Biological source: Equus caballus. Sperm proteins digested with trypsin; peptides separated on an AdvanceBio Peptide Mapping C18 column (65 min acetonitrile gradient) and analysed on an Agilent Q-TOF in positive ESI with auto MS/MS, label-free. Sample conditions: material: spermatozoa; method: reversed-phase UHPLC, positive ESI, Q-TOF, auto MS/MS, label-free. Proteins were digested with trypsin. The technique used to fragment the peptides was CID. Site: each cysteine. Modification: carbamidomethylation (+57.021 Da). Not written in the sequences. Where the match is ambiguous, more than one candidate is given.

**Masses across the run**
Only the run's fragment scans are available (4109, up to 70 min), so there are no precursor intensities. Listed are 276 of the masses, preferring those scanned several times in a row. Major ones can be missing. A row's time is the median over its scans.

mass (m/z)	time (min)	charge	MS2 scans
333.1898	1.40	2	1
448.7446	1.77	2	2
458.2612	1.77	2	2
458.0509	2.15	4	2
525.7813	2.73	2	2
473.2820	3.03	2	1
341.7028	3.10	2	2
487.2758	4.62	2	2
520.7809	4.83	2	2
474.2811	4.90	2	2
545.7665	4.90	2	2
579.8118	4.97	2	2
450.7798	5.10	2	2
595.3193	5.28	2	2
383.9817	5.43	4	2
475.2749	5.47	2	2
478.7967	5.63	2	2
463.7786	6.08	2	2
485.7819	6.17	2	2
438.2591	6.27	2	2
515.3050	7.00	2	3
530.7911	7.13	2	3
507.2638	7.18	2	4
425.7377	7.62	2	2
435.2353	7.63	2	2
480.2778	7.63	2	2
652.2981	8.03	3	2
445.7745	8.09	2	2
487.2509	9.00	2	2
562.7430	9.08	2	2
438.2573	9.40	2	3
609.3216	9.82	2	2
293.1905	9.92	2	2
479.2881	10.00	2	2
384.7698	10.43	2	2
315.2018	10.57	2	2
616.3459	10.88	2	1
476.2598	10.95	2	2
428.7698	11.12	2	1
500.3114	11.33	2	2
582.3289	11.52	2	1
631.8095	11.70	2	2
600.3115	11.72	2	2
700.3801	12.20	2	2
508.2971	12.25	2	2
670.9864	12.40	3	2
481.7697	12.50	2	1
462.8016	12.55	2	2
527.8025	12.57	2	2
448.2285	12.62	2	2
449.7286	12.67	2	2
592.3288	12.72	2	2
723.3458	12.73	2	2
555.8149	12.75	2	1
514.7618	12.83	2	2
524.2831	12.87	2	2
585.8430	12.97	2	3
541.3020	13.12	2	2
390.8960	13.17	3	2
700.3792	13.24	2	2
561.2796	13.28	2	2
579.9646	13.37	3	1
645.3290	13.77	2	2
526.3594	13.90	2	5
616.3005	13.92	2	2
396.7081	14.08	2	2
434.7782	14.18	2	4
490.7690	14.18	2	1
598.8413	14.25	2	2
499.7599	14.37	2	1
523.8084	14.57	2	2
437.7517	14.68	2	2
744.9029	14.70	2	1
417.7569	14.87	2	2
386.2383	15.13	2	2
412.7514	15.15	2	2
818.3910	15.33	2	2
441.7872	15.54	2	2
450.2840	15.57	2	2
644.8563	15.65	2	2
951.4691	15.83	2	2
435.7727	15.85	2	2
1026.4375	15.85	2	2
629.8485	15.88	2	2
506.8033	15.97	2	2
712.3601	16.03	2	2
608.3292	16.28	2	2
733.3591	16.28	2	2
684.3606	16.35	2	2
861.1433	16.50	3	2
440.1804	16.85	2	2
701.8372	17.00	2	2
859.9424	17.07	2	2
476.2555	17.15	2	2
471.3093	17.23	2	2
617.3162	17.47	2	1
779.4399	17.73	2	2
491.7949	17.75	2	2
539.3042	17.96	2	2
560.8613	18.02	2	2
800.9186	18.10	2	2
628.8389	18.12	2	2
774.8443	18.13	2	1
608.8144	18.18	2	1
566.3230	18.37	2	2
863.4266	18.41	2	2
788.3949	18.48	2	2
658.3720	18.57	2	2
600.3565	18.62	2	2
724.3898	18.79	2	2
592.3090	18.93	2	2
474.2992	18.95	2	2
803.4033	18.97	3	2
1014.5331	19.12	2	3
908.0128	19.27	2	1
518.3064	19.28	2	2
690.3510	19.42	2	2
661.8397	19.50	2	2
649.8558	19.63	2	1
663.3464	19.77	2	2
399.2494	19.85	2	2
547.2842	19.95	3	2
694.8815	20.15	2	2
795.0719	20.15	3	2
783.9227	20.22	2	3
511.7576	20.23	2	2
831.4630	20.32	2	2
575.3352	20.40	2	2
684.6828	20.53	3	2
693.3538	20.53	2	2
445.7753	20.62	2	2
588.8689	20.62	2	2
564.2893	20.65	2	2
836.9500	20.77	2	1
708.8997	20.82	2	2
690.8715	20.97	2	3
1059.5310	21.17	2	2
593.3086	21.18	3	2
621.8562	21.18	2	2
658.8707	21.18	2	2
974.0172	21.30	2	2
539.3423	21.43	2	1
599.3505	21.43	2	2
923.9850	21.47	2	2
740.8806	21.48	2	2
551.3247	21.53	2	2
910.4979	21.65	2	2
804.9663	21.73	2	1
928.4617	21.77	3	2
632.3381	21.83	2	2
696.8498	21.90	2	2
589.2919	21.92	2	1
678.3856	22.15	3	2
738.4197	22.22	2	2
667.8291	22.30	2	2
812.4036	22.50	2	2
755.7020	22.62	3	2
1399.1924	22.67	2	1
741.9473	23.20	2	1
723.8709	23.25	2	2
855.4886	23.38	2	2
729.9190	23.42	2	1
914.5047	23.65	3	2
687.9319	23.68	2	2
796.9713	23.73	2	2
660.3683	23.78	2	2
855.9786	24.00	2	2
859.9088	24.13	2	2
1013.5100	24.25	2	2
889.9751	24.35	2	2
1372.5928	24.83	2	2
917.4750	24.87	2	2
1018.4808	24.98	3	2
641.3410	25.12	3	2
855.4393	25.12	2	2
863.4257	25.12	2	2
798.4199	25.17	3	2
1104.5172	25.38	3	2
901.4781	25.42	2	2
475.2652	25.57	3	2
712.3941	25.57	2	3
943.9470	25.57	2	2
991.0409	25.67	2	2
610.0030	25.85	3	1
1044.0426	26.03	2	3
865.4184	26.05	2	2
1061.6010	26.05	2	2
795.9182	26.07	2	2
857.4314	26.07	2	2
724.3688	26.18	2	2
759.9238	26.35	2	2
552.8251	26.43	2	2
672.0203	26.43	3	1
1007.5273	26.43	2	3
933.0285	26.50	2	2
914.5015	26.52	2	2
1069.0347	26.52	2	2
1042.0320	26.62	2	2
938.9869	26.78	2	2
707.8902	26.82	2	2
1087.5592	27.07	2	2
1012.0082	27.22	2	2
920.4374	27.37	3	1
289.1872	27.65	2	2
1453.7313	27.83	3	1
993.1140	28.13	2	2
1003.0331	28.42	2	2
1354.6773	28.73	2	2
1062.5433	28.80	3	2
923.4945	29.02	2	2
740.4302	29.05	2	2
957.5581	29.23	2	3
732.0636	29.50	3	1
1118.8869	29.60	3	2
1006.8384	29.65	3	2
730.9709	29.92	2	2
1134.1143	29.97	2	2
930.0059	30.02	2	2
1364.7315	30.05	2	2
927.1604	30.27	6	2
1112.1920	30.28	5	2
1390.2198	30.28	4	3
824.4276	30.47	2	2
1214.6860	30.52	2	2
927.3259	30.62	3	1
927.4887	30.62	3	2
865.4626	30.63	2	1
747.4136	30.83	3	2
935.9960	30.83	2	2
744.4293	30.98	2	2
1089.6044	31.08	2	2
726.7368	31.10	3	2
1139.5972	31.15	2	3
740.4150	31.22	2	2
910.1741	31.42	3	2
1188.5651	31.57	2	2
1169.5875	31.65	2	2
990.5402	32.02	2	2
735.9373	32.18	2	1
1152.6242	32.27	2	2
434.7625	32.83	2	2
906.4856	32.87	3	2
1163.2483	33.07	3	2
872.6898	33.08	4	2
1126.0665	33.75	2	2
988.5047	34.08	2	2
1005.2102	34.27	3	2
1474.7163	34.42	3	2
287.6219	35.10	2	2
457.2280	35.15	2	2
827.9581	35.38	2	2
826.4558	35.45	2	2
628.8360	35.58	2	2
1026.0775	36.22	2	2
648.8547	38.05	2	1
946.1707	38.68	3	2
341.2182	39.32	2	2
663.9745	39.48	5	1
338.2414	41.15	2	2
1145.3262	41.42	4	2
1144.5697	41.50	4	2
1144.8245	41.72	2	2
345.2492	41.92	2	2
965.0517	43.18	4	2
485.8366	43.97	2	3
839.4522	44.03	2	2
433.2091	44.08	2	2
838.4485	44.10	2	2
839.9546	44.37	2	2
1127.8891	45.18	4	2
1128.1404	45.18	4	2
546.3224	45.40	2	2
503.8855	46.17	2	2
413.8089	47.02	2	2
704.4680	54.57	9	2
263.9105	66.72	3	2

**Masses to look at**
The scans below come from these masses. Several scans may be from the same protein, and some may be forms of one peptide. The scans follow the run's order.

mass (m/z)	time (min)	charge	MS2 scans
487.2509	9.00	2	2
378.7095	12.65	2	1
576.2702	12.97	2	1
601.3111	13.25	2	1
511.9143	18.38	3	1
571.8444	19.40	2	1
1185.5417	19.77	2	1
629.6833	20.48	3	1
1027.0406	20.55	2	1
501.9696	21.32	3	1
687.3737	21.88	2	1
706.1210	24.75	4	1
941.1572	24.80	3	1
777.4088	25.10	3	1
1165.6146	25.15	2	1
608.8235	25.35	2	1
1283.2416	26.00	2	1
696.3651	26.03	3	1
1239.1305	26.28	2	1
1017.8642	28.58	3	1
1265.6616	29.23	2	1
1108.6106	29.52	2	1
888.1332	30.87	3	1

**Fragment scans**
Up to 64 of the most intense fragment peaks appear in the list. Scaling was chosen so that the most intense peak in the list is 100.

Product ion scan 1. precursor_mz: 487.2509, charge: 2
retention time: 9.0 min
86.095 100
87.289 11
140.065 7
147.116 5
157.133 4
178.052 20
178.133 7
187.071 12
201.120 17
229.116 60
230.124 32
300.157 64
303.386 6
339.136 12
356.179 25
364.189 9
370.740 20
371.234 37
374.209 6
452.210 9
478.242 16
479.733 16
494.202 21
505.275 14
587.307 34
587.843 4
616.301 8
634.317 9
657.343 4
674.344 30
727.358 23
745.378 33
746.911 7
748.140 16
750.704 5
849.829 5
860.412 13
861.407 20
Leading candidate: LDASTDPVR
Match probability: 99%
Alternatives: none close
Peak identities: 86.095 = imm. L/I | 187.071 = internal DA | 201.120 = a2 | 229.116 = b2 | 300.157 = b3 | 364.189 = y7-H2O++ | 371.234 = y3 | 478.242 = precursor-H2O++ | 587.307 = y5 | 674.344 = y6 | 727.358 = y7-H2O | 745.378 = y7 | 860.412 = y8

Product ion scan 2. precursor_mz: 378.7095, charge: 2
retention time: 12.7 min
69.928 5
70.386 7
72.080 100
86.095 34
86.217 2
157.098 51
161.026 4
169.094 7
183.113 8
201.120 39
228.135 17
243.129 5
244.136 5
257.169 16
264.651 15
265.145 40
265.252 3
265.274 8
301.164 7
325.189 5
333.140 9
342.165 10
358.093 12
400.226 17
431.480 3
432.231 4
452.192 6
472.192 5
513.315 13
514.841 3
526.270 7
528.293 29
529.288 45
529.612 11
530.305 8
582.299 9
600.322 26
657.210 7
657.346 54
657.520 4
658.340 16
Leading candidate: VGAPAWR
Match probability: 95%
Alternatives: none close
Peak identities: 72.080 = imm. V | 157.098 = b2 | 228.135 = b3 | 265.145 = y4++ | 325.189 = b4 | 432.231 = y3 | 529.288 = y4 | 582.299 = b6 | 600.322 = y5 | 657.346 = y6

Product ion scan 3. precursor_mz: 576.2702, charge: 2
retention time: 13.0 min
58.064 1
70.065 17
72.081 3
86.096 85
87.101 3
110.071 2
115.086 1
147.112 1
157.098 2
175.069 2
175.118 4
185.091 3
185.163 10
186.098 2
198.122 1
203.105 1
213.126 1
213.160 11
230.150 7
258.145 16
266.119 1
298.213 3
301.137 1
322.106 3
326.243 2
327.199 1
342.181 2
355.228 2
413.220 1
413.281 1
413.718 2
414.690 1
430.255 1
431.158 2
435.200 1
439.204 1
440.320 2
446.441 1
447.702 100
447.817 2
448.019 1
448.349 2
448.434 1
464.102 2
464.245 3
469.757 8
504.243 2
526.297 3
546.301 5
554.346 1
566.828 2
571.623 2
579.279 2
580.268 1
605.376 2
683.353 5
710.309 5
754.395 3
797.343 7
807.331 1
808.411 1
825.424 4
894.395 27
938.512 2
Leading candidate: SGIPSMDSTTR
Match probability: 99%
Alternatives: none close
Peak identities: 70.065 = imm. P | 86.096 = imm. L/I | 87.101 = imm. L/I isotope | 157.098 = internal PS-CO | 175.118 = y1 | 185.091 = internal PS | 230.150 = a3 | 258.145 = b3 | 431.158 = internal PSMD | 447.702 = y8++ | 464.245 = y4 | 504.243 = y9++ | 710.309 = y6 | 797.343 = y7 | 894.395 = y8
Likely co-fragmented peptide: VLIAAHGNSLR/2 at m/z 575.84, with 213.160 = b2 | 326.243 = b3 | 546.301 = y5 | 605.376 = b6 | 683.353 = y6 | 754.395 = y7 | 825.424 = y8 | 938.512 = y9

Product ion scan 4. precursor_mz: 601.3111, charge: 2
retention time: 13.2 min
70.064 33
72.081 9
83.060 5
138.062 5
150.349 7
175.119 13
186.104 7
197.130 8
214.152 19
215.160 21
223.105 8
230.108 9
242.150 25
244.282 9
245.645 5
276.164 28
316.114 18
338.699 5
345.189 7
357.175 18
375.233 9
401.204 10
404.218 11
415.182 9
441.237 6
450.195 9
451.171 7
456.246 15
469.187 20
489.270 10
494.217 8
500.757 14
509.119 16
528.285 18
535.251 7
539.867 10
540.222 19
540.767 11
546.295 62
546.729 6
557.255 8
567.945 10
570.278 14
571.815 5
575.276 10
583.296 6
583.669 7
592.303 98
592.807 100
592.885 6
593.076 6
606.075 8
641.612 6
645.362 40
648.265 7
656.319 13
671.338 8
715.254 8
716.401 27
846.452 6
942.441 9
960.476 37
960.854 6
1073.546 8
Leading candidate: QLDEAVGNVTR
Match probability: 99%
Alternatives: none close
Peak identities: 72.081 = imm. V | 175.119 = y1 | 214.152 = a2 | 242.150 = b2 | 276.164 = y2 | 316.114 = internal DEA | 357.175 = b3 | 375.233 = y3 | 415.182 = internal DEAV | 469.187 = b4-NH3 | 489.270 = y4 | 528.285 = y5-H2O | 540.222 = b5-NH3 | 546.295 = y5 | 557.255 = b5 | 592.303 = precursor-H2O++ | 592.807 = precursor-H2O++ isotope | 645.362 = y6 | 656.319 = b6 | 716.401 = y7 | 942.441 = y9-H2O | 960.476 = y9 | 1073.546 = y10

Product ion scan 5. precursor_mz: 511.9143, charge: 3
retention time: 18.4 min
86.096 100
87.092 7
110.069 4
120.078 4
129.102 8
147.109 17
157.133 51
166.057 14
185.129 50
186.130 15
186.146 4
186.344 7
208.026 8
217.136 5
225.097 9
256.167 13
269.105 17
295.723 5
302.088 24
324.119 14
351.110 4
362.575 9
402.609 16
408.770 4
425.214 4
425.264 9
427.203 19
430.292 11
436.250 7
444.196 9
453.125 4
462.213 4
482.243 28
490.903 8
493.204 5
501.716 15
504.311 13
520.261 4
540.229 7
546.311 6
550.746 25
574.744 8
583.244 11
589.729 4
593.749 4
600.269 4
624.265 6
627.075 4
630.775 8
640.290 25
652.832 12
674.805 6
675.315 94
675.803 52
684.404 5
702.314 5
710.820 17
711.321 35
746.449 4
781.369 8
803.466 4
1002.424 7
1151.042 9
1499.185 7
Leading candidate: LAALYDHHMGMFK
Match probability: 99%
Alternatives: none close
Peak identities: 86.096 = imm. L/I | 110.069 = imm. H | 120.078 = imm. F | 129.102 = y1-H2O | 157.133 = a2 | 185.129 = b2 | 256.167 = b3 | 269.105 = internal HM | 425.214 = y3 | 444.196 = y7++ | 482.243 = y4 | 493.204 = y8-NH3++ | 501.716 = y8++ | 574.744 = y9-NH3++ | 583.244 = y9++ | 630.775 = y10-H2O++ | 675.315 = y11++ | 702.314 = y12-NH3++ | 710.820 = y12++ | 1002.424 = y8

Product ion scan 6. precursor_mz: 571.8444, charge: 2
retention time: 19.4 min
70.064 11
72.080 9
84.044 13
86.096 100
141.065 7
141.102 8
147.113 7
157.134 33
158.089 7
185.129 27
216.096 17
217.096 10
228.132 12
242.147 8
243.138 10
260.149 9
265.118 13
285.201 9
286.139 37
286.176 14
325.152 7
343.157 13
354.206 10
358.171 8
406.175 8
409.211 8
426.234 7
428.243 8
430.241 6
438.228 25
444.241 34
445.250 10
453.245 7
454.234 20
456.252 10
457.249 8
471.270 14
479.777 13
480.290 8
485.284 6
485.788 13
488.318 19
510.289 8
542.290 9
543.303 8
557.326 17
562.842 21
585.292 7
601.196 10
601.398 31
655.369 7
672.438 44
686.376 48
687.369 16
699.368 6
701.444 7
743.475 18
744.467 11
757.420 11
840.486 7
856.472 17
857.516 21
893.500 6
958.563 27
Leading candidate: LATNAAITVLR
Match probability: 99%
Alternatives: none close
Peak identities: 72.080 = imm. V | 86.096 = imm. L/I | 157.134 = a2 | 185.129 = b2 | 216.096 = internal TN | 286.176 = b3 | 358.171 = internal ATNA | 453.245 = b5-H2O | 471.270 = y9-NH3++ | 488.318 = y4 | 542.290 = b6 | 562.842 = precursor-H2O++ | 601.398 = y5 | 655.369 = b7 | 672.438 = y6 | 743.475 = y7 | 840.486 = y8-NH3 | 857.516 = y8 | 958.563 = y9

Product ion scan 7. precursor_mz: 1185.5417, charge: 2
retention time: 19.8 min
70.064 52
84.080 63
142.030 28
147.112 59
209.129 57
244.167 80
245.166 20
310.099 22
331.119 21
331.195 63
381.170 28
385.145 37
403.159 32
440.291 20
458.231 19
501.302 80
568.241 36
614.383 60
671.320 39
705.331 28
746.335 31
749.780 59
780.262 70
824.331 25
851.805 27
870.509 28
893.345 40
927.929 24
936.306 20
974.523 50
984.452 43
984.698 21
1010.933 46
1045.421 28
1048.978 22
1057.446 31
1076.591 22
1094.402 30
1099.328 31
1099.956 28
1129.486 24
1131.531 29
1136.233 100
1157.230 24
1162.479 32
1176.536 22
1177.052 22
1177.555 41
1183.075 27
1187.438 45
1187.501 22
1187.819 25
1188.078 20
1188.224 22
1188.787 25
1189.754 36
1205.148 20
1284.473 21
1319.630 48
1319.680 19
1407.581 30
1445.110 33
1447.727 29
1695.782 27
Leading candidate: ICELCSCKDETLSCIGLSPK
Match probability: 99%
Alternatives: none close
Peak identities: 70.064 = imm. P | 84.080 = imm. K-NH3 | 147.112 = y1 | 244.167 = y2 | 331.195 = y3 | 385.145 = b3-H2O | 403.159 = b3 | 501.302 = y5 | 614.383 = y6 | 927.929 = y16++ | 974.523 = y9 | 984.452 = y17++ | 1048.978 = y18++ | 1176.536 = precursor-H2O++ | 1177.052 = precursor-NH3++ | 1177.555 = precursor-NH3++ isotope | 1319.630 = y12 | 1447.727 = y13

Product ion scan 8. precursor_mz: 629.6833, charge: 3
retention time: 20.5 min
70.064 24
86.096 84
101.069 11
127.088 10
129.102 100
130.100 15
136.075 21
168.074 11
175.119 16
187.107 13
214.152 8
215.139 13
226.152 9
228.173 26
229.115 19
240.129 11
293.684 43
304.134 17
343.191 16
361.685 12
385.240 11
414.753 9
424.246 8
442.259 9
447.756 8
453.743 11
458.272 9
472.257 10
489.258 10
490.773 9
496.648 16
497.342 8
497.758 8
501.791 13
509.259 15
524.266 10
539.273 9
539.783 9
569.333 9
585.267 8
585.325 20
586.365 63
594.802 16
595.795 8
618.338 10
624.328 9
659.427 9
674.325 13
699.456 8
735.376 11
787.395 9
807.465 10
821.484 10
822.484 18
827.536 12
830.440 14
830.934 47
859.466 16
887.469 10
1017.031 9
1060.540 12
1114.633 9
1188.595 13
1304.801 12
Leading candidate: VKDLEGMISSQIPSVKR
Match probability: 90%
Alternatives: none close
Peak identities: 70.064 = imm. P | 86.096 = imm. L/I | 175.119 = y1 | 228.173 = b2 | 293.684 = y5++ | 343.191 = b3 | 569.333 = y5-NH3 | 585.325 = b5 | 586.365 = y5 | 594.802 = b11++ | 624.328 = b6-H2O | 699.456 = y6 | 830.440 = y15++ | 1060.540 = b10 | 1188.595 = b11

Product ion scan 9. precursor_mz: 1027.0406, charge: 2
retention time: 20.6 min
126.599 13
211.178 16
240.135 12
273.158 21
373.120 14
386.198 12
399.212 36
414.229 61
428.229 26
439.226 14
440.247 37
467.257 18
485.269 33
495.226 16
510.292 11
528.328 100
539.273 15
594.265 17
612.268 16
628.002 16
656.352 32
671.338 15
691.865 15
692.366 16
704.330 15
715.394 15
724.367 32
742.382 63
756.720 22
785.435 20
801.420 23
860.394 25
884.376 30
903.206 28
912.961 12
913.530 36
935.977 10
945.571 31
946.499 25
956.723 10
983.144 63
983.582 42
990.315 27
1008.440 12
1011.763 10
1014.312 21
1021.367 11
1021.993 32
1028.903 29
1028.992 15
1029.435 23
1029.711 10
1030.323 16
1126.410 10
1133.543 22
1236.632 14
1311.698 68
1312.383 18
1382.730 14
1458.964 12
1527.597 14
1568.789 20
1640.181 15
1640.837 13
Leading candidate: ALNSVWAPQTAITGDGPAKR
Match probability: 90%
Alternatives: none close
Peak identities: 386.198 = b4 | 414.229 = internal LNSV | 467.257 = b5-H2O | 485.269 = b5 | 528.328 = y5 | 656.352 = y13++ | 671.338 = b6 | 691.865 = y14++ | 692.366 = y14++ isotope | 724.367 = b7-H2O | 742.382 = b7 | 801.420 = y8 | 1311.698 = y13 | 1382.730 = y14 | 1568.789 = y15

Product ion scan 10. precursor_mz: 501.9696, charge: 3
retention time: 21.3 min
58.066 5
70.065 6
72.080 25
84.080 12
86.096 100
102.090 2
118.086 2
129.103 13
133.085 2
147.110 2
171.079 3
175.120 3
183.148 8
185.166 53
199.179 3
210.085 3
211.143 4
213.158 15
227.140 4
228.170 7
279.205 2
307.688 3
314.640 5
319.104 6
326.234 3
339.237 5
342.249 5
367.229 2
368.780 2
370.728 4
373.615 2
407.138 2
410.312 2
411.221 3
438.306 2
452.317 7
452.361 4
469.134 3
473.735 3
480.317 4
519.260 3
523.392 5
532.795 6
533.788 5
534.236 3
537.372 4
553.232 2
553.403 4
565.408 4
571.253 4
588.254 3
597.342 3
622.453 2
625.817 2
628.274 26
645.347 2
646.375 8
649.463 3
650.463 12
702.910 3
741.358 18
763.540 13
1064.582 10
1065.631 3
Leading candidate: VIVKPLLLGCTYK
Match probability: 99%
Alternatives: none close
Peak identities: 70.065 = imm. P | 72.080 = imm. V | 84.080 = imm. K-NH3 | 86.096 = imm. L/I | 129.103 = y1-H2O | 147.110 = y1 | 183.148 = internal PL-CO | 185.166 = a2 | 211.143 = internal PL | 213.158 = b2 | 228.170 = internal VK | 314.640 = y5++ | 319.104 = internal GCT | 339.237 = internal KPL | 411.221 = y3 | 438.306 = internal IVKP | 532.795 = y9++ | 537.372 = b5 | 571.253 = y4 | 628.274 = y5 | 646.375 = y11++ | 650.463 = b6 | 702.910 = y12++ | 741.358 = y6 | 763.540 = b7 | 1064.582 = y9

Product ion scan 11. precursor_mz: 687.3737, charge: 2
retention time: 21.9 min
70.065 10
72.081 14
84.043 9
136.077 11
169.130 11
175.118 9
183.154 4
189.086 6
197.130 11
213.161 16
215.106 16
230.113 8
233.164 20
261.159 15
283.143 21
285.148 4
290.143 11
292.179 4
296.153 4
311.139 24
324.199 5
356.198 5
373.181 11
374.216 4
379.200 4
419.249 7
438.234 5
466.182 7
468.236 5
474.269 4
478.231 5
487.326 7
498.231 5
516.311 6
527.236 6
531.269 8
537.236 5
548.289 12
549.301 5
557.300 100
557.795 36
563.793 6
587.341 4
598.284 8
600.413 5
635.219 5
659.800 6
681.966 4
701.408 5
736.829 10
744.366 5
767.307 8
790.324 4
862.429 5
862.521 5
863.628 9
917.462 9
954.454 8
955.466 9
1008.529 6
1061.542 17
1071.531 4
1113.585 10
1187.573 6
Leading candidate: LFPVSDQAILDR
Match probability: 99%
Alternatives: none close
Peak identities: 70.065 = imm. P | 72.081 = imm. V | 84.043 = imm. Q-NH3 | 175.118 = y1 | 233.164 = a2 | 261.159 = b2 | 290.143 = y2 | 516.311 = y4 | 548.289 = y10-H2O++ | 557.300 = y10++ | 587.341 = y5 | 598.284 = internal PVSDQA | 917.462 = y8 | 1113.585 = y10

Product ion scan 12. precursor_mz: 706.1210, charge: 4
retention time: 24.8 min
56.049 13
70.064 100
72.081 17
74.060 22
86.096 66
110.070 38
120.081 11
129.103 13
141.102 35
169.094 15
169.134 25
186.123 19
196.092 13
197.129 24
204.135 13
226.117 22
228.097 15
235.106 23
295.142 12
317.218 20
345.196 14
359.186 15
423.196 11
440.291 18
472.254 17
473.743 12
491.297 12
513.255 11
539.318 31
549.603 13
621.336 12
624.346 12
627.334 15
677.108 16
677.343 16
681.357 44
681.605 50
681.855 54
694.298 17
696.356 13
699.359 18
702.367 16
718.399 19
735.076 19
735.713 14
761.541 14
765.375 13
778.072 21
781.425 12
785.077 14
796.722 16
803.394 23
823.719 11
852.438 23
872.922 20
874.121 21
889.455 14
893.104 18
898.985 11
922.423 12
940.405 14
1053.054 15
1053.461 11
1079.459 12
Leading candidate: VPAGFFVGSYVHGAMHSPSLHNLVLGK
Match probability: 90%
Alternatives: none close
Peak identities: 70.064 = imm. P | 72.081 = imm. V | 74.060 = y1++ | 86.096 = imm. L/I | 110.070 = imm. H | 120.081 = imm. F | 129.103 = y1-H2O | 169.134 = a2 | 186.123 = y2-H2O | 197.129 = b2 | 204.135 = y2 | 317.218 = y3 | 440.291 = internal NLVL | 472.254 = b5 | 539.318 = y10++ | 681.357 = y26++++ | 681.605 = y26++++ isotope | 681.855 = y26++++ 2nd isotope | 718.399 = b7 | 872.922 = b17++ | 898.985 = y17++

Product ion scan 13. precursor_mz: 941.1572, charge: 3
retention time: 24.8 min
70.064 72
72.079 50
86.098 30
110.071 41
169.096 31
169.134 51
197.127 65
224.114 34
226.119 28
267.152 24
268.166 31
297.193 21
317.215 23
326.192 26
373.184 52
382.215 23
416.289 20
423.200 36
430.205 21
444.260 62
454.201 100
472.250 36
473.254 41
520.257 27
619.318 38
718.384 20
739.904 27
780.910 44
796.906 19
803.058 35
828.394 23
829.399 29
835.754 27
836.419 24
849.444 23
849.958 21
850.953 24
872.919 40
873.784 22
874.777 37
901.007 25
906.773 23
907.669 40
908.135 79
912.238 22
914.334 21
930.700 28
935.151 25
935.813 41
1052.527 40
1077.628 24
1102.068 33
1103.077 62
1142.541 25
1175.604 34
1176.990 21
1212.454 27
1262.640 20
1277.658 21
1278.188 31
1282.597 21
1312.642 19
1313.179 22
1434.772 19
Same neutral mass as scan 12, in a different charge state and at about the same time. The peaks in common include scan 12's b2, b5, b7, b17++ and y3.
Leading candidate: VPAGFFVGSYVHGAMHSPSLHNLVLGK
Match probability: 90%
Alternatives: none close
Peak identities: 70.064 = imm. P | 72.079 = imm. V | 86.098 = imm. L/I | 110.071 = imm. H | 169.134 = a2 | 197.127 = b2 | 226.119 = internal PAG | 268.166 = b3 | 317.215 = y3 | 373.184 = internal PAGF | 416.289 = y4 | 423.200 = internal AGFF | 444.260 = a5 | 472.250 = b5 | 619.318 = b6 | 718.384 = b7 | 780.910 = y15++ | 829.399 = b16++ | 849.444 = y16++ | 872.919 = b17++ | 908.135 = y26+++ | 935.151 = precursor-H2O+++ | 1052.527 = y20++ | 1077.628 = y10 | 1102.068 = y21++ | 1175.604 = y22++ | 1277.658 = y24++ | 1313.179 = y25++

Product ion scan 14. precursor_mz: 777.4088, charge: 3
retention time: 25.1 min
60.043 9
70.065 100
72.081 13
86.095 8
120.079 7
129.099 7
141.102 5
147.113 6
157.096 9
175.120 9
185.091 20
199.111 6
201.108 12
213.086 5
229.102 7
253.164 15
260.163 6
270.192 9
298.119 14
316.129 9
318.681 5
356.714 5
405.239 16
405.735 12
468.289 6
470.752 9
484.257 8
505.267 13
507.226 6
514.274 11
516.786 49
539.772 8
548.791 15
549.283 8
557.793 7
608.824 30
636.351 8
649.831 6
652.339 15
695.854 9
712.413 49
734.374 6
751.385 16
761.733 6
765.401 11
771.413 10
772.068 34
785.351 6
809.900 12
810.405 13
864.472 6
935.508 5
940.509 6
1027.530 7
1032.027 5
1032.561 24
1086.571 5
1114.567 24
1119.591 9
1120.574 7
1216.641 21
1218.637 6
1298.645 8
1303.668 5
Leading candidate: LRPTPFPMSSPSPALDFWKR
Match probability: 99%
Alternatives: none close
Peak identities: 60.043 = imm. S | 70.065 = imm. P | 86.095 = imm. L/I | 120.079 = imm. F | 157.096 = internal SP-CO | 175.120 = y1 | 185.091 = internal SP | 229.102 = internal PM | 253.164 = b2-NH3 | 270.192 = b2 | 298.119 = internal PMS-H2O | 316.129 = internal PMS | 318.681 = y4++ | 356.714 = b6++ | 405.239 = b7++ | 468.289 = b4 | 470.752 = b8++ | 505.267 = b9-H2O++ | 514.274 = b9++ | 516.786 = y8++ | 548.791 = b10-H2O++ | 549.283 = b10-NH3++ | 557.793 = b10++ | 608.824 = y10++ | 636.351 = y4 | 649.831 = b12++ | 652.339 = y11++ | 695.854 = y12++ | 712.413 = b6 | 734.374 = y5-NH3 | 751.385 = y5 | 771.413 = precursor-H2O+++ | 809.900 = y14++ | 810.405 = y14++ isotope | 864.472 = y6 | 935.508 = y7 | 940.509 = b8 | 1027.530 = b9 | 1032.561 = y8 | 1086.571 = a10 | 1114.567 = b10 | 1119.591 = y9 | 1216.641 = y10 | 1298.645 = b12 | 1303.668 = y11

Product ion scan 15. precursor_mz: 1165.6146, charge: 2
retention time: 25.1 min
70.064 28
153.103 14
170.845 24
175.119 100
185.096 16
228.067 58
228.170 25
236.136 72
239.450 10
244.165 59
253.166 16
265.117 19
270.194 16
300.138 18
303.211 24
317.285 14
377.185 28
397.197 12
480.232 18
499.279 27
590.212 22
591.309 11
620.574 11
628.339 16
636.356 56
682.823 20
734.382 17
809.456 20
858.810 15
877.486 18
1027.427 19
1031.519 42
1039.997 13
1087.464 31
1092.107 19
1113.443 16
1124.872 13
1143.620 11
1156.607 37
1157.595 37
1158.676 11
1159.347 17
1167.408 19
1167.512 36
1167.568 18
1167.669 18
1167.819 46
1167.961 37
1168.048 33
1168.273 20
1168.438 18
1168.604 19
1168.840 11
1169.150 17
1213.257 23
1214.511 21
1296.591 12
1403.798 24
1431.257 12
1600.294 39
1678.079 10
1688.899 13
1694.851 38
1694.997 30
The same neutral mass as scan 14, at another charge and at about the same time. Recurring here: scan 14's b2, y1 and y4.
Leading candidate: LRPTPFPMSSPSPALDFWKR
Match probability: 90%
Alternatives: none close
Peak identities: 70.064 = imm. P | 175.119 = y1 | 253.166 = b2-NH3 | 270.194 = b2 | 303.211 = y2 | 636.356 = y4 | 809.456 = b7 | 1156.607 = precursor-H2O++ | 1694.851 = b16

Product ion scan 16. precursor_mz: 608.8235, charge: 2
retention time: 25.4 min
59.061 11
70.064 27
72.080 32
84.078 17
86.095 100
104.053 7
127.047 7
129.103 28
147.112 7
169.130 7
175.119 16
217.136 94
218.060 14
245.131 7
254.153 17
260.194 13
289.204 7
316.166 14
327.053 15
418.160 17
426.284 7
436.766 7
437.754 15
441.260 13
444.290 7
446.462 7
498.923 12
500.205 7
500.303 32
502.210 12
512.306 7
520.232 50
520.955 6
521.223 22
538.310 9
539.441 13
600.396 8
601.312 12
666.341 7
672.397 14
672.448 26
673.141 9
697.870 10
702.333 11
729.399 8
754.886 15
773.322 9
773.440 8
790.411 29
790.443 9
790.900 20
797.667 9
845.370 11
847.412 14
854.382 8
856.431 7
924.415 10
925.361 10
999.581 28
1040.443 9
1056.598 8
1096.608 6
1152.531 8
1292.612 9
Leading candidate: CGPMVLDALIK
Match probability: 99%
Alternatives: none close
Peak identities: 70.064 = imm. P | 72.080 = imm. V | 86.095 = imm. L/I | 104.053 = imm. M | 147.112 = y1 | 218.060 = b2 | 260.194 = y2 | 500.303 = y9++ | 773.322 = b7 | 999.581 = y9 | 1056.598 = y10

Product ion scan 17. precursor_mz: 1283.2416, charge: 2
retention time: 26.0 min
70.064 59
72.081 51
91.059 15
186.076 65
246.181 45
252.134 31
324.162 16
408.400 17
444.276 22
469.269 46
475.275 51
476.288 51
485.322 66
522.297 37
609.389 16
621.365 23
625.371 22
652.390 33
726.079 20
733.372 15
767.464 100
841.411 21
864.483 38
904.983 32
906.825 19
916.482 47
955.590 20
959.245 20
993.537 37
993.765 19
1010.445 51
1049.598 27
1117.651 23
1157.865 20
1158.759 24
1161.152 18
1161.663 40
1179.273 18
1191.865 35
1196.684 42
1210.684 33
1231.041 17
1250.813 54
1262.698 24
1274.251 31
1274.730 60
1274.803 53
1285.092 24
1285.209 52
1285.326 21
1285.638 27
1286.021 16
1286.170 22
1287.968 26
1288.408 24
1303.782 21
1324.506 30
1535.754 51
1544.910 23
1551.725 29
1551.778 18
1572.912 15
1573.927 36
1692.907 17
Leading candidate: GVAGALRPLVQAAVTPAPEPPVLDVK
Match probability: 90%
Alternatives: none close
Peak identities: 70.064 = imm. P | 72.081 = imm. V | 246.181 = y2 | 469.269 = b6 | 625.371 = b7 | 652.390 = b14++ | 767.464 = y7 | 1161.152 = y23-NH3++ | 1161.663 = y11 | 1196.684 = y24-NH3++ | 1262.698 = y12 | 1274.251 = precursor-H2O++ | 1274.730 = precursor-NH3++ | 1303.782 = b14 | 1572.912 = b17

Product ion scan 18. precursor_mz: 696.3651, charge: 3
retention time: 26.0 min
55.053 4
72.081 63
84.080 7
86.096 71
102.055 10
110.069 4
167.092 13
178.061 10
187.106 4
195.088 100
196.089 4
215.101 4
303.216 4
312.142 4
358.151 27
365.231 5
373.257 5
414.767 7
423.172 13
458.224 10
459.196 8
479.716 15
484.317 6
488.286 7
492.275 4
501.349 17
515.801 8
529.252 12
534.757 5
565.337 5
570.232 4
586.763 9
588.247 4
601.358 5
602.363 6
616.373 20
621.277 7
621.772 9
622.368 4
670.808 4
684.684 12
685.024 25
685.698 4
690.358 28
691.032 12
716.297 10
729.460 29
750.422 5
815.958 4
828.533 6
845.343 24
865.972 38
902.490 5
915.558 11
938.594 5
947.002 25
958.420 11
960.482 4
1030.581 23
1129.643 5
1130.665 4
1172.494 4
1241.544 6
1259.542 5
Leading candidate: GHYTEGAELVDSVLDVVRK
Match probability: 99%
Alternatives: none close
Peak identities: 72.081 = imm. V | 84.080 = imm. K-NH3 | 86.096 = imm. L/I | 102.055 = imm. E | 110.069 = imm. H | 167.092 = a2 | 187.106 = internal SV | 195.088 = b2 | 215.101 = internal VD | 303.216 = y2 | 358.151 = b3 | 365.231 = y6++ | 414.767 = y7++ | 423.172 = b8++ | 459.196 = b4 | 479.716 = b9++ | 484.317 = y4-NH3 | 501.349 = y4 | 515.801 = y9++ | 529.252 = b10++ | 565.337 = y10++ | 570.232 = b5-H2O | 586.763 = b11++ | 588.247 = b5 | 616.373 = y5 | 621.277 = b12-H2O++ | 670.808 = b13-H2O++ | 690.358 = precursor-H2O+++ | 716.297 = b7 | 729.460 = y6 | 750.422 = y14++ | 828.533 = y7 | 845.343 = b8 | 915.558 = y8 | 947.002 = y17++ | 958.420 = b9 | 1030.581 = y9 | 1129.643 = y10 | 1241.544 = b12-H2O | 1259.542 = b12

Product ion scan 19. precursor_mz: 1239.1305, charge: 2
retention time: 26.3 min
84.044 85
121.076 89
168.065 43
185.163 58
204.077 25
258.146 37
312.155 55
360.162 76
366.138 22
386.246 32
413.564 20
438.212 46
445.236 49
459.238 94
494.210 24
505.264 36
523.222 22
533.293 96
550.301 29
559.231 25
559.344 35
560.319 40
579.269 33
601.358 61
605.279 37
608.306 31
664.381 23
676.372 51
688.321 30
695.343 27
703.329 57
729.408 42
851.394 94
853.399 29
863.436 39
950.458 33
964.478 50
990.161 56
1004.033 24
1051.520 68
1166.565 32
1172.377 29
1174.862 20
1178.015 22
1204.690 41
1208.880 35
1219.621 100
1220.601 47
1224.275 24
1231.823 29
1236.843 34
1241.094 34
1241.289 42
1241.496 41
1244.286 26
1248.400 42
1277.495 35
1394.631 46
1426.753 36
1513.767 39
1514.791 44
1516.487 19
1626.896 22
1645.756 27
Leading candidate: MLDLYSQISSVPIGYNHPALMK
Match probability: 60%
Alternatives: none close
Peak identities: 84.044 = imm. Q-NH3 | 360.162 = b3 | 851.394 = b7 | 964.478 = b8 | 1051.520 = b9 | 1219.621 = b11-H2O | 1220.601 = b11-NH3 | 1426.753 = y13 | 1513.767 = y14 | 1626.896 = y15

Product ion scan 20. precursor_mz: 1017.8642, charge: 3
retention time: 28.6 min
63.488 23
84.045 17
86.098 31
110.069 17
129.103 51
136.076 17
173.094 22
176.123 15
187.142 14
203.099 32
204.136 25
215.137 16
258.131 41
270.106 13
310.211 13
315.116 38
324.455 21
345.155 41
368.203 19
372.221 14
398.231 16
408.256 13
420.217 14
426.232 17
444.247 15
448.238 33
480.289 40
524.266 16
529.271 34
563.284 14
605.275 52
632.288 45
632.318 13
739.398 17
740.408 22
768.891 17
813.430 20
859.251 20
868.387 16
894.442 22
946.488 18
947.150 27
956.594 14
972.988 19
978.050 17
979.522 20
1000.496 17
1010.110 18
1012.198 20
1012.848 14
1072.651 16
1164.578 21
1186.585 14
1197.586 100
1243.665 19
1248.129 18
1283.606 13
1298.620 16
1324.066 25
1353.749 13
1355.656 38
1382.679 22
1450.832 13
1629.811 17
Leading candidate: no reliable match

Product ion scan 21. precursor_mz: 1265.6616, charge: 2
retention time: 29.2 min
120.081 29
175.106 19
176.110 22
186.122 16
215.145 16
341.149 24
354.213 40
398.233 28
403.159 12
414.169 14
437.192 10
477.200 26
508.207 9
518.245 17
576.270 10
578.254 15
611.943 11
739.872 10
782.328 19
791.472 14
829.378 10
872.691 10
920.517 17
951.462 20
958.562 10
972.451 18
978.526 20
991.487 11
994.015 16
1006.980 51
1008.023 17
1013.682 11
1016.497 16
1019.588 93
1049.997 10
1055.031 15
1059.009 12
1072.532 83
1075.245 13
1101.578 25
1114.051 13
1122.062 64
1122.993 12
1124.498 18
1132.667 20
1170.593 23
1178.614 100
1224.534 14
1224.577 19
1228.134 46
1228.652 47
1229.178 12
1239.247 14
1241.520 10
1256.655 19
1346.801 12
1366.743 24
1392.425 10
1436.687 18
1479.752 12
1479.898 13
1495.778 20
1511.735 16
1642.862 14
Leading candidate: KGPAPLNLEVPSYEFTGDDLVIVG
Match probability: 99%
Alternatives: none close
Peak identities: 120.081 = imm. F | 175.106 = y2 | 186.122 = b2 | 354.213 = b4 | 477.200 = internal PSYE | 739.872 = b14-NH3++ | 791.472 = b8 | 920.517 = b9 | 1006.980 = b19-H2O++ | 1019.588 = b10 | 1072.532 = b20++ | 1122.062 = b21++ | 1178.614 = b22++ | 1228.134 = b23++ | 1256.655 = precursor-H2O++ | 1366.743 = b13 | 1495.778 = b14 | 1511.735 = y14 | 1642.862 = b15

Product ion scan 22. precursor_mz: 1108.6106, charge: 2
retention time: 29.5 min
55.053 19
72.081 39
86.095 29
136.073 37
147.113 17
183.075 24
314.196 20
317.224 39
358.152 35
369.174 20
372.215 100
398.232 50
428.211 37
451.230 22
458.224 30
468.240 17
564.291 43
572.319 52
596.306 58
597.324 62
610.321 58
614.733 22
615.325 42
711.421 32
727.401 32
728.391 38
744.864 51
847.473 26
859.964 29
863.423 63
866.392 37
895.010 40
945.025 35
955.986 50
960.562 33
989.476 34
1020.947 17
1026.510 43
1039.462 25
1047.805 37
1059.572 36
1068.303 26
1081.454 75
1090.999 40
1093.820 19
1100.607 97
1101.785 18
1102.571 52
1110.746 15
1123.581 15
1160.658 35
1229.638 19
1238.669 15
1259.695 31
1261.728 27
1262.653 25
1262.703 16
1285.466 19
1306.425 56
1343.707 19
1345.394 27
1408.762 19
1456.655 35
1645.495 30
Leading candidate: VSLQADIEVTSILHISSIYK
Match probability: 90%
Alternatives: none close
Peak identities: 72.081 = imm. V | 86.095 = imm. L/I | 136.073 = imm. Y | 147.113 = y1 | 572.319 = y10-NH3++ | 596.306 = b6-H2O | 597.324 = y5 | 727.401 = b7 | 847.473 = y7 | 945.025 = b18-H2O++ | 960.562 = y8 | 1160.658 = y10 | 1238.669 = b12-H2O | 1261.728 = y11

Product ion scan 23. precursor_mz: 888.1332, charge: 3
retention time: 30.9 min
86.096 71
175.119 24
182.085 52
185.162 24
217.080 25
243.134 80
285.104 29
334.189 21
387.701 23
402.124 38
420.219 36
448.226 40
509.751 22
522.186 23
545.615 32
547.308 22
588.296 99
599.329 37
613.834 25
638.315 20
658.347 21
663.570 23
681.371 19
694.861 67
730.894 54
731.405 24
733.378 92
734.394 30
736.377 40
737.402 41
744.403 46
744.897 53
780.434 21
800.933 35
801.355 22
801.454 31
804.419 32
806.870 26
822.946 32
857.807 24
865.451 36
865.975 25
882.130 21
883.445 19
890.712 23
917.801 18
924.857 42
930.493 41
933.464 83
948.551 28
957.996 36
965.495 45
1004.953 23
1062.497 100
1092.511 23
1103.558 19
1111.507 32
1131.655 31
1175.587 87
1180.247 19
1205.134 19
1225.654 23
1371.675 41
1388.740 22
Leading candidate: DKLLELHVNYYVLEEAWCIVR
Match probability: 99%
Alternatives: none close
Peak identities: 86.096 = imm. L/I | 175.119 = y1 | 243.134 = internal LE | 547.308 = y4 | 588.296 = y9++ | 599.329 = b5 | 694.861 = b11++ | 733.378 = y5 | 744.403 = b12++ | 800.933 = b13++ | 804.419 = y6 | 865.451 = b14++ | 882.130 = precursor-H2O+++ | 933.464 = y7 | 948.551 = b8 | 965.495 = b16++ | 1062.497 = y8 | 1175.587 = y9 | 1225.654 = b10 | 1371.675 = b11-NH3 | 1388.740 = b11

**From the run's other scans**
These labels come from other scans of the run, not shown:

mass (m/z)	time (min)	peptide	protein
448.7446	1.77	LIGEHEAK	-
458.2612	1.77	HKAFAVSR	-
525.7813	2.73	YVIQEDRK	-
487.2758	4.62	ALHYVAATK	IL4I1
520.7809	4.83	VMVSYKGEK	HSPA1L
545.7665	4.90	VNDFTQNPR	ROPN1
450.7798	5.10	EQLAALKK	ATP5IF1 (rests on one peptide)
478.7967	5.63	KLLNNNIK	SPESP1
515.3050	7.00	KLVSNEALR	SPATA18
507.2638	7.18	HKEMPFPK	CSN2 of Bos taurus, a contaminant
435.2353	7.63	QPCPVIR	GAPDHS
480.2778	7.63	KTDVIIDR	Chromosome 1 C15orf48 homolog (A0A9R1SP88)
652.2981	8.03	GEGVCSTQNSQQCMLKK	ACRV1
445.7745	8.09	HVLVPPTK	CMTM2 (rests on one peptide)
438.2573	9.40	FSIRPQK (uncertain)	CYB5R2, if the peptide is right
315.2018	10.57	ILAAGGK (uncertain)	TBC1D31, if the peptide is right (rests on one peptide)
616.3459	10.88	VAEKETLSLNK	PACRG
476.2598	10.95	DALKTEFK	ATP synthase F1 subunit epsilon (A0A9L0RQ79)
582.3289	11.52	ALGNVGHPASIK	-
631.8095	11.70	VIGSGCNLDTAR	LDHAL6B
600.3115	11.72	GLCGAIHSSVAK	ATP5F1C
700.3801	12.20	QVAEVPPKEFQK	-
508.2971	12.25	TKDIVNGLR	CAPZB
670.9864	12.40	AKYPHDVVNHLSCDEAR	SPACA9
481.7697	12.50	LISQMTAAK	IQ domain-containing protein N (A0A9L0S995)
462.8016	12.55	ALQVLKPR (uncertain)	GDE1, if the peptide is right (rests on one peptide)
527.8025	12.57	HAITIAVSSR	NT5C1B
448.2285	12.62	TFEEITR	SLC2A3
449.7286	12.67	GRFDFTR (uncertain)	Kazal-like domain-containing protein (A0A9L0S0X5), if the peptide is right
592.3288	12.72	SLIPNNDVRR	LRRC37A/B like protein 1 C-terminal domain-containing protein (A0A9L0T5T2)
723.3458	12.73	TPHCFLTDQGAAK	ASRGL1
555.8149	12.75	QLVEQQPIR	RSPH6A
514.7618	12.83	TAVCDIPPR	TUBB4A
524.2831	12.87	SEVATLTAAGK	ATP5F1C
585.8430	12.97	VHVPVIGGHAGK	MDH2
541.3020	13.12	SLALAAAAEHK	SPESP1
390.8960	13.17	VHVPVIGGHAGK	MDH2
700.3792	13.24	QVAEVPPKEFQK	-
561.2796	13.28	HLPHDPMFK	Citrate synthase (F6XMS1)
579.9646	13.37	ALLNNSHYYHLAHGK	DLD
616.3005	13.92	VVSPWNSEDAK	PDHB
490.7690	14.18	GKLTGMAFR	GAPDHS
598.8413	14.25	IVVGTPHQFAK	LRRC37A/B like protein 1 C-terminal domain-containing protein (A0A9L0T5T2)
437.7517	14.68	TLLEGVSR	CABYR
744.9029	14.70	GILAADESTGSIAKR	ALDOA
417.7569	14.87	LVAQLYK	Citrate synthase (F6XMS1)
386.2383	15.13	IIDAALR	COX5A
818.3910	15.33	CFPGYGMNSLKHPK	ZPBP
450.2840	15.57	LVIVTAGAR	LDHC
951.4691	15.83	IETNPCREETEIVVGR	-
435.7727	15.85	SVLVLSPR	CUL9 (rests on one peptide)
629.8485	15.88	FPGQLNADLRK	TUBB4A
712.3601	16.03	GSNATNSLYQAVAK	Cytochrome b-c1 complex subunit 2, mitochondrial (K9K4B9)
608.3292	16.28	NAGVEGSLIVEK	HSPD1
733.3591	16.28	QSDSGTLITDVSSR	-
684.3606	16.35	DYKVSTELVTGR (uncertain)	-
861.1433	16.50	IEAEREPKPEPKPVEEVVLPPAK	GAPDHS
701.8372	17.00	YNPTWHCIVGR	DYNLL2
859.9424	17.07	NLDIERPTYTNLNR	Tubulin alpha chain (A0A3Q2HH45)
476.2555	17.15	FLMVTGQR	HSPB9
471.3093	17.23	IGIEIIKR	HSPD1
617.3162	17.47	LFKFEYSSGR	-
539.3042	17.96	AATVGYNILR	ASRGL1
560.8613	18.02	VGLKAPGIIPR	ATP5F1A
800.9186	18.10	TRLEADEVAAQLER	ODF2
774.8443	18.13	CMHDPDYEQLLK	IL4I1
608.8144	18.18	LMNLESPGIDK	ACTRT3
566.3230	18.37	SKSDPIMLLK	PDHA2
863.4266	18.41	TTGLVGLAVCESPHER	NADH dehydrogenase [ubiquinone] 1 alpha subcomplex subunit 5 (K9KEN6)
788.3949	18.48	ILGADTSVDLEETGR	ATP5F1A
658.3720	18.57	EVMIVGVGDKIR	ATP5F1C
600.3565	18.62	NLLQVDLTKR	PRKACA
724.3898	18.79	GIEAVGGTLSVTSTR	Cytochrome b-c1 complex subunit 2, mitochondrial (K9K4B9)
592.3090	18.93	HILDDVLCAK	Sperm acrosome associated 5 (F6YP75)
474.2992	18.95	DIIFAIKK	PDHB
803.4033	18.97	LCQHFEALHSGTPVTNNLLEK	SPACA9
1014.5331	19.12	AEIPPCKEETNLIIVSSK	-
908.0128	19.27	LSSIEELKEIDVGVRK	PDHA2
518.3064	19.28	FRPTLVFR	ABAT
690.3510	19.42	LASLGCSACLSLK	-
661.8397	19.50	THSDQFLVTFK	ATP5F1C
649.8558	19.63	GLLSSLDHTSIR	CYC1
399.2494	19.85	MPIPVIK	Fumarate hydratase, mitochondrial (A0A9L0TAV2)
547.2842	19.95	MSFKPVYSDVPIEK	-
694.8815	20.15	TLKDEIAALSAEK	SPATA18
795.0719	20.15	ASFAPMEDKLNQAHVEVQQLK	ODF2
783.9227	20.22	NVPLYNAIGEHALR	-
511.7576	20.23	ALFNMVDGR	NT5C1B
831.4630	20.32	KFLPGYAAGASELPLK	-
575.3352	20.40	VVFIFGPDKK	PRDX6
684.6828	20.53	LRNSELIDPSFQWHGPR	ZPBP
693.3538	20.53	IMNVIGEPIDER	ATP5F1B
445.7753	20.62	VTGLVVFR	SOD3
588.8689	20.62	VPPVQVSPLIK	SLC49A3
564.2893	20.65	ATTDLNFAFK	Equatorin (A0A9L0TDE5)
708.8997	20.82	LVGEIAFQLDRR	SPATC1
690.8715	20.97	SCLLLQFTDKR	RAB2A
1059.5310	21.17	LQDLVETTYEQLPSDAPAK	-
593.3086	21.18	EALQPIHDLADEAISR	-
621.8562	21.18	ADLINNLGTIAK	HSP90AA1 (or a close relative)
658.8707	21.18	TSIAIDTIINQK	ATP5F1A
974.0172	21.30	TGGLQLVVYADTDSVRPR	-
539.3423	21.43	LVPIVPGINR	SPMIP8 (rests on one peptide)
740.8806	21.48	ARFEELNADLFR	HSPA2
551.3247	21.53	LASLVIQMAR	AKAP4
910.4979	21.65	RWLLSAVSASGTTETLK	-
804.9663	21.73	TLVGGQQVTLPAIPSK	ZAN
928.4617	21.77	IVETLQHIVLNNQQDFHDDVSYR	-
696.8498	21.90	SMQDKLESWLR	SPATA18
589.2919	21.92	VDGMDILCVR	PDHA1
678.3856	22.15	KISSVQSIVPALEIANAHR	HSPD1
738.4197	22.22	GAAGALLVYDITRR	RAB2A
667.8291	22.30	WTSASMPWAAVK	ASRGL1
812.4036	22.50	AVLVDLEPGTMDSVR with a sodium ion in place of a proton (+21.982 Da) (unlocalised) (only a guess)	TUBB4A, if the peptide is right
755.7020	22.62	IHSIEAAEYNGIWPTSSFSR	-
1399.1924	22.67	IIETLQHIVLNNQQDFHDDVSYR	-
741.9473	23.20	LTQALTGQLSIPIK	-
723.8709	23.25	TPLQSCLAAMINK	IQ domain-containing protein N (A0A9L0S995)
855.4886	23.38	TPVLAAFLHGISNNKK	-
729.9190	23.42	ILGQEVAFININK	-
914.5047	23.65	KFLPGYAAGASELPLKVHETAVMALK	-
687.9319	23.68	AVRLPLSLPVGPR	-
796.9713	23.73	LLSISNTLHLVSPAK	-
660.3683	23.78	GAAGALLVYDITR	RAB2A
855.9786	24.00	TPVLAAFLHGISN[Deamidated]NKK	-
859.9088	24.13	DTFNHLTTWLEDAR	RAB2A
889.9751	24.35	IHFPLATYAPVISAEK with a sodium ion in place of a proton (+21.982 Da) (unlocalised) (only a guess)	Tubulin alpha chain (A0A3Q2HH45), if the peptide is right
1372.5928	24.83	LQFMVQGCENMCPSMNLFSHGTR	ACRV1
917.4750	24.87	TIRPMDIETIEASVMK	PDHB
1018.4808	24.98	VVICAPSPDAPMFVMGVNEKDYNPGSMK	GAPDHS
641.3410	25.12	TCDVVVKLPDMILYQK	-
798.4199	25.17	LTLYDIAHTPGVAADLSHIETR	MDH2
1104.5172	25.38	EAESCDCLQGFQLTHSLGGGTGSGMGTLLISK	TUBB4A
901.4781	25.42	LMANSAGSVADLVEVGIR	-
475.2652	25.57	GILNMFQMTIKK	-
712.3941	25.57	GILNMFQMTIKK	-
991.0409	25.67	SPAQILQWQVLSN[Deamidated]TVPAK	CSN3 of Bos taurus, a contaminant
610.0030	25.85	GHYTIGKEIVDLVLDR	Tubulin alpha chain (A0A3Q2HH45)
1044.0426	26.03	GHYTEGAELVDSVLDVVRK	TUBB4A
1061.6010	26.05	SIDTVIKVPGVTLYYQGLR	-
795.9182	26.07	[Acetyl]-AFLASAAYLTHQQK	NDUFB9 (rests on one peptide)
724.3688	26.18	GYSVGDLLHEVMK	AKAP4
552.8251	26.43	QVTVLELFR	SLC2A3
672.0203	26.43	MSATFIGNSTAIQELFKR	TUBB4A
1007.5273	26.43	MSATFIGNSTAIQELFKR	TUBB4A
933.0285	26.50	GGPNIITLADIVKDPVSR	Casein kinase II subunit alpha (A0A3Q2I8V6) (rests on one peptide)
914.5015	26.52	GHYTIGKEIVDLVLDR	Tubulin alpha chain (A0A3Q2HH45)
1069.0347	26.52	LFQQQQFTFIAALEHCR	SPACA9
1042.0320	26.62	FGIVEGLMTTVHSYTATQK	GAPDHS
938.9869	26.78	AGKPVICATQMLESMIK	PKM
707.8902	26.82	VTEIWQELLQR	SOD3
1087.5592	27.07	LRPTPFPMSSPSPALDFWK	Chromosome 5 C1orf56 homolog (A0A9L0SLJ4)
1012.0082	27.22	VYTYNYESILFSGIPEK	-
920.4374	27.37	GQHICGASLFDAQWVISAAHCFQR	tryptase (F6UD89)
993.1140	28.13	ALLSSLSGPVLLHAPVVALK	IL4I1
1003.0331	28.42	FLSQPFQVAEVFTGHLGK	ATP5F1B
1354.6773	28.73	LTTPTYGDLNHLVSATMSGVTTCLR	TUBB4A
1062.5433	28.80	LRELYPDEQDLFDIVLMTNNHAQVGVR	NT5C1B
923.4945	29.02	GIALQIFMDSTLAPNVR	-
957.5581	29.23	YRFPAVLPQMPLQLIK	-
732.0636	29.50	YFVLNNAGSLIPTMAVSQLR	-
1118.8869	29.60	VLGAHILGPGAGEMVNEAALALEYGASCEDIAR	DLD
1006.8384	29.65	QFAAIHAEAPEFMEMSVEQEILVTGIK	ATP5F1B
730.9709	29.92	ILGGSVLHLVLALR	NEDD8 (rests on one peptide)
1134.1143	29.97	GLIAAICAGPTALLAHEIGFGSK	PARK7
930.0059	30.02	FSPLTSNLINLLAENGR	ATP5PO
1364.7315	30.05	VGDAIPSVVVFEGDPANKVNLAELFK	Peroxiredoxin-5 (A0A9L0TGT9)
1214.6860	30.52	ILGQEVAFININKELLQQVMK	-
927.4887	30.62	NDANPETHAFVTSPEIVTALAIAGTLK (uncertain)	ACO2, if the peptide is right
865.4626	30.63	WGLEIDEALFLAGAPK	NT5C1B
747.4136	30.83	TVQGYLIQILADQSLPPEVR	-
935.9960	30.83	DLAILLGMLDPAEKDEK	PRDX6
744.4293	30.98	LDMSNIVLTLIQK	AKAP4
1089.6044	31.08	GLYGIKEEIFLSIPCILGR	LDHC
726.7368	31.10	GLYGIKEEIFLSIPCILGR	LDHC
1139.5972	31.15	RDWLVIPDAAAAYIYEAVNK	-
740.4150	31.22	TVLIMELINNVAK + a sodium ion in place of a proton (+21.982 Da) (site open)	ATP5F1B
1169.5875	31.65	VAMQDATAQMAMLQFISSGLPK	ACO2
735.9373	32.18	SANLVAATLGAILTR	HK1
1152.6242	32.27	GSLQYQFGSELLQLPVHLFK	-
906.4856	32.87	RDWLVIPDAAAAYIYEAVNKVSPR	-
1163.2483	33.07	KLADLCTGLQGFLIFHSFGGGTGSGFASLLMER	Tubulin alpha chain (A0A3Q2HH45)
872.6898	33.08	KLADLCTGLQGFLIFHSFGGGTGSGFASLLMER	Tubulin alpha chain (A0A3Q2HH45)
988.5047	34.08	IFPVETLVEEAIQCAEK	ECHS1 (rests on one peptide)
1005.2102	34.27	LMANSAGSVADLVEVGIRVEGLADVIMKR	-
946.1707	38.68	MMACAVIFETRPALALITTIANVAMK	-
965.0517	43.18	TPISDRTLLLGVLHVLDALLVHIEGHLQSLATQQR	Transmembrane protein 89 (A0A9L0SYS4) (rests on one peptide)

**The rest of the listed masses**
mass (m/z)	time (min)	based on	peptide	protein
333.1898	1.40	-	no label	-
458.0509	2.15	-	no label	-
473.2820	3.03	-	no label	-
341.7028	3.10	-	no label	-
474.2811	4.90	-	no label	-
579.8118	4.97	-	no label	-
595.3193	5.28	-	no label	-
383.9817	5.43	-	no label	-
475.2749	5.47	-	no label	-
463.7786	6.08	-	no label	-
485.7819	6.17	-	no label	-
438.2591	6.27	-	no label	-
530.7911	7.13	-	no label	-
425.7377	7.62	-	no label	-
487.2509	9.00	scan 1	LDASTDPVR	AKAP3
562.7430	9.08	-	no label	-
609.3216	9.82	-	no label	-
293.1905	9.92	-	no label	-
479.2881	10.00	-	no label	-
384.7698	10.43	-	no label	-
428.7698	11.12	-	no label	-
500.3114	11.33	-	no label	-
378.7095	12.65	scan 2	VGAPAWR	CCDC105
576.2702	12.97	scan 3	SGIPSMDSTTR	Chromosome 5 C1orf56 homolog (A0A9L0SLJ4)
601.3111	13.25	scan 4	QLDEAVGNVTR	AKAP3
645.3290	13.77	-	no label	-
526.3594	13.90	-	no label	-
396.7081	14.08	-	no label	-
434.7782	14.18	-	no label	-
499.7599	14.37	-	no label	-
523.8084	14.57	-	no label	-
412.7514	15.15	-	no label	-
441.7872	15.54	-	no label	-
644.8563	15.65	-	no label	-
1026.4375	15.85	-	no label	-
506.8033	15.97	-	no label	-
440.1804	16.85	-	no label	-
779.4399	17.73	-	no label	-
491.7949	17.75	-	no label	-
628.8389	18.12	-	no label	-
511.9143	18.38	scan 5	LAALYDHHMGMFK	CFAP276
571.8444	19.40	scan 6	LATNAAITVLR	T-complex protein 1 subunit theta (K9K236)
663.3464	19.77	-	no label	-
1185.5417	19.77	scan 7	ICELCSCKDETLSCIGLSPK	LRRC37A/B like protein 1 C-terminal domain-containing protein (A0A9L0T5T2)
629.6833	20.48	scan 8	VKDLEGMISSQIPSVKR	TMCO2
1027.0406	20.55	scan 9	ALNSVWAPQTAITGDGPAKR	ACTL7A
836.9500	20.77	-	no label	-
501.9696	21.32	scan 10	VIVKPLLLGCTYK	ZAN
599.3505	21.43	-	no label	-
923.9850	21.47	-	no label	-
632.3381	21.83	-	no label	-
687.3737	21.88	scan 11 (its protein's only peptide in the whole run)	LFPVSDQAILDR	SAXO3 (rests on one peptide)
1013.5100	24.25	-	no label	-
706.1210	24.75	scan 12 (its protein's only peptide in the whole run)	VPAGFFVGSYVHGAMHSPSLHNLVLGK	TSFM (rests on one peptide)
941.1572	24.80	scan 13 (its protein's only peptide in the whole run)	VPAGFFVGSYVHGAMHSPSLHNLVLGK	TSFM (rests on one peptide)
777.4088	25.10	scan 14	LRPTPFPMSSPSPALDFWKR	Chromosome 5 C1orf56 homolog (A0A9L0SLJ4)
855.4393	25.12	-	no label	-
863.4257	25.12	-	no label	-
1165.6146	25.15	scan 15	LRPTPFPMSSPSPALDFWKR	Chromosome 5 C1orf56 homolog (A0A9L0SLJ4)
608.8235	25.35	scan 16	CGPMVLDALIK	SDHB
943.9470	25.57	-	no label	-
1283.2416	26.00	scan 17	GVAGALRPLVQAAVTPAPEPPVLDVK	UQCRFS1
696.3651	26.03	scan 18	GHYTEGAELVDSVLDVVRK	TUBB4A
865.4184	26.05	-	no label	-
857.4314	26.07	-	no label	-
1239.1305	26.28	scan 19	MLDLYSQISSVPIGYNHPALMK (uncertain)	ABAT, if the peptide is right
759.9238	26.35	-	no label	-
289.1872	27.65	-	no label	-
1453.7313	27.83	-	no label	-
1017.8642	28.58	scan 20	no label	-
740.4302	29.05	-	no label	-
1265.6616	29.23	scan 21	KGPAPLNLEVPSYEFTGDDLVIVG	UQCRFS1
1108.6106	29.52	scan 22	VSLQADIEVTSILHISSIYK	CABYR
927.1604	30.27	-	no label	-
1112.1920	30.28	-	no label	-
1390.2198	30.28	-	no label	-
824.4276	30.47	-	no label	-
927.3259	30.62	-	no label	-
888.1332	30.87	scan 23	DKLLELHVNYYVLEEAWCIVR	DPY19L2
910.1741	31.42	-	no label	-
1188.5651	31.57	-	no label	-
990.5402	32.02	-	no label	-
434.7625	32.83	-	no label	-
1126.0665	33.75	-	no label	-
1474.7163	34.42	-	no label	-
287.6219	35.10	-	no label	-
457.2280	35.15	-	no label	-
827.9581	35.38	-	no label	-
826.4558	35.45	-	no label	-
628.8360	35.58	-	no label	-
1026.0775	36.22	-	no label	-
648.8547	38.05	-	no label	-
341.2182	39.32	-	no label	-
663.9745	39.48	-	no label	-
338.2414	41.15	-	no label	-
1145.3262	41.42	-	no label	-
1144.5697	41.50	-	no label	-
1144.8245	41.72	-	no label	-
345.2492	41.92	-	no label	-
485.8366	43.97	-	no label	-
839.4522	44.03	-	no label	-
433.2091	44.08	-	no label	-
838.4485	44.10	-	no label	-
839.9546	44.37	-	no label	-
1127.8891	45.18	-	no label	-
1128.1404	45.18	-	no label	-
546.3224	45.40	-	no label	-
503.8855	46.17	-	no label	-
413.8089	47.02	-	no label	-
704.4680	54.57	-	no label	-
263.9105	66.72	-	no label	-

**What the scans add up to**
- Scans 1 and 4: 2 peptides of A-kinase anchoring protein 3 (AKAP3, A0A3Q2HIA1). These scans cover residues 39-47 and 840-850 of its 861 residues.
- Scans 3, 14 and 15: 2 peptides of Chromosome 5 C1orf56 homolog (A0A9L0SLJ4). These scans cover residues 222-232 and 392-411 of its 513 residues.
- Scans 17 and 21: 2 peptides of Cytochrome b-c1 complex subunit Rieske, mitochondrial (UQCRFS1, F6QGE9). These scans cover residues 21-46 and 251-274 of its 274 residues.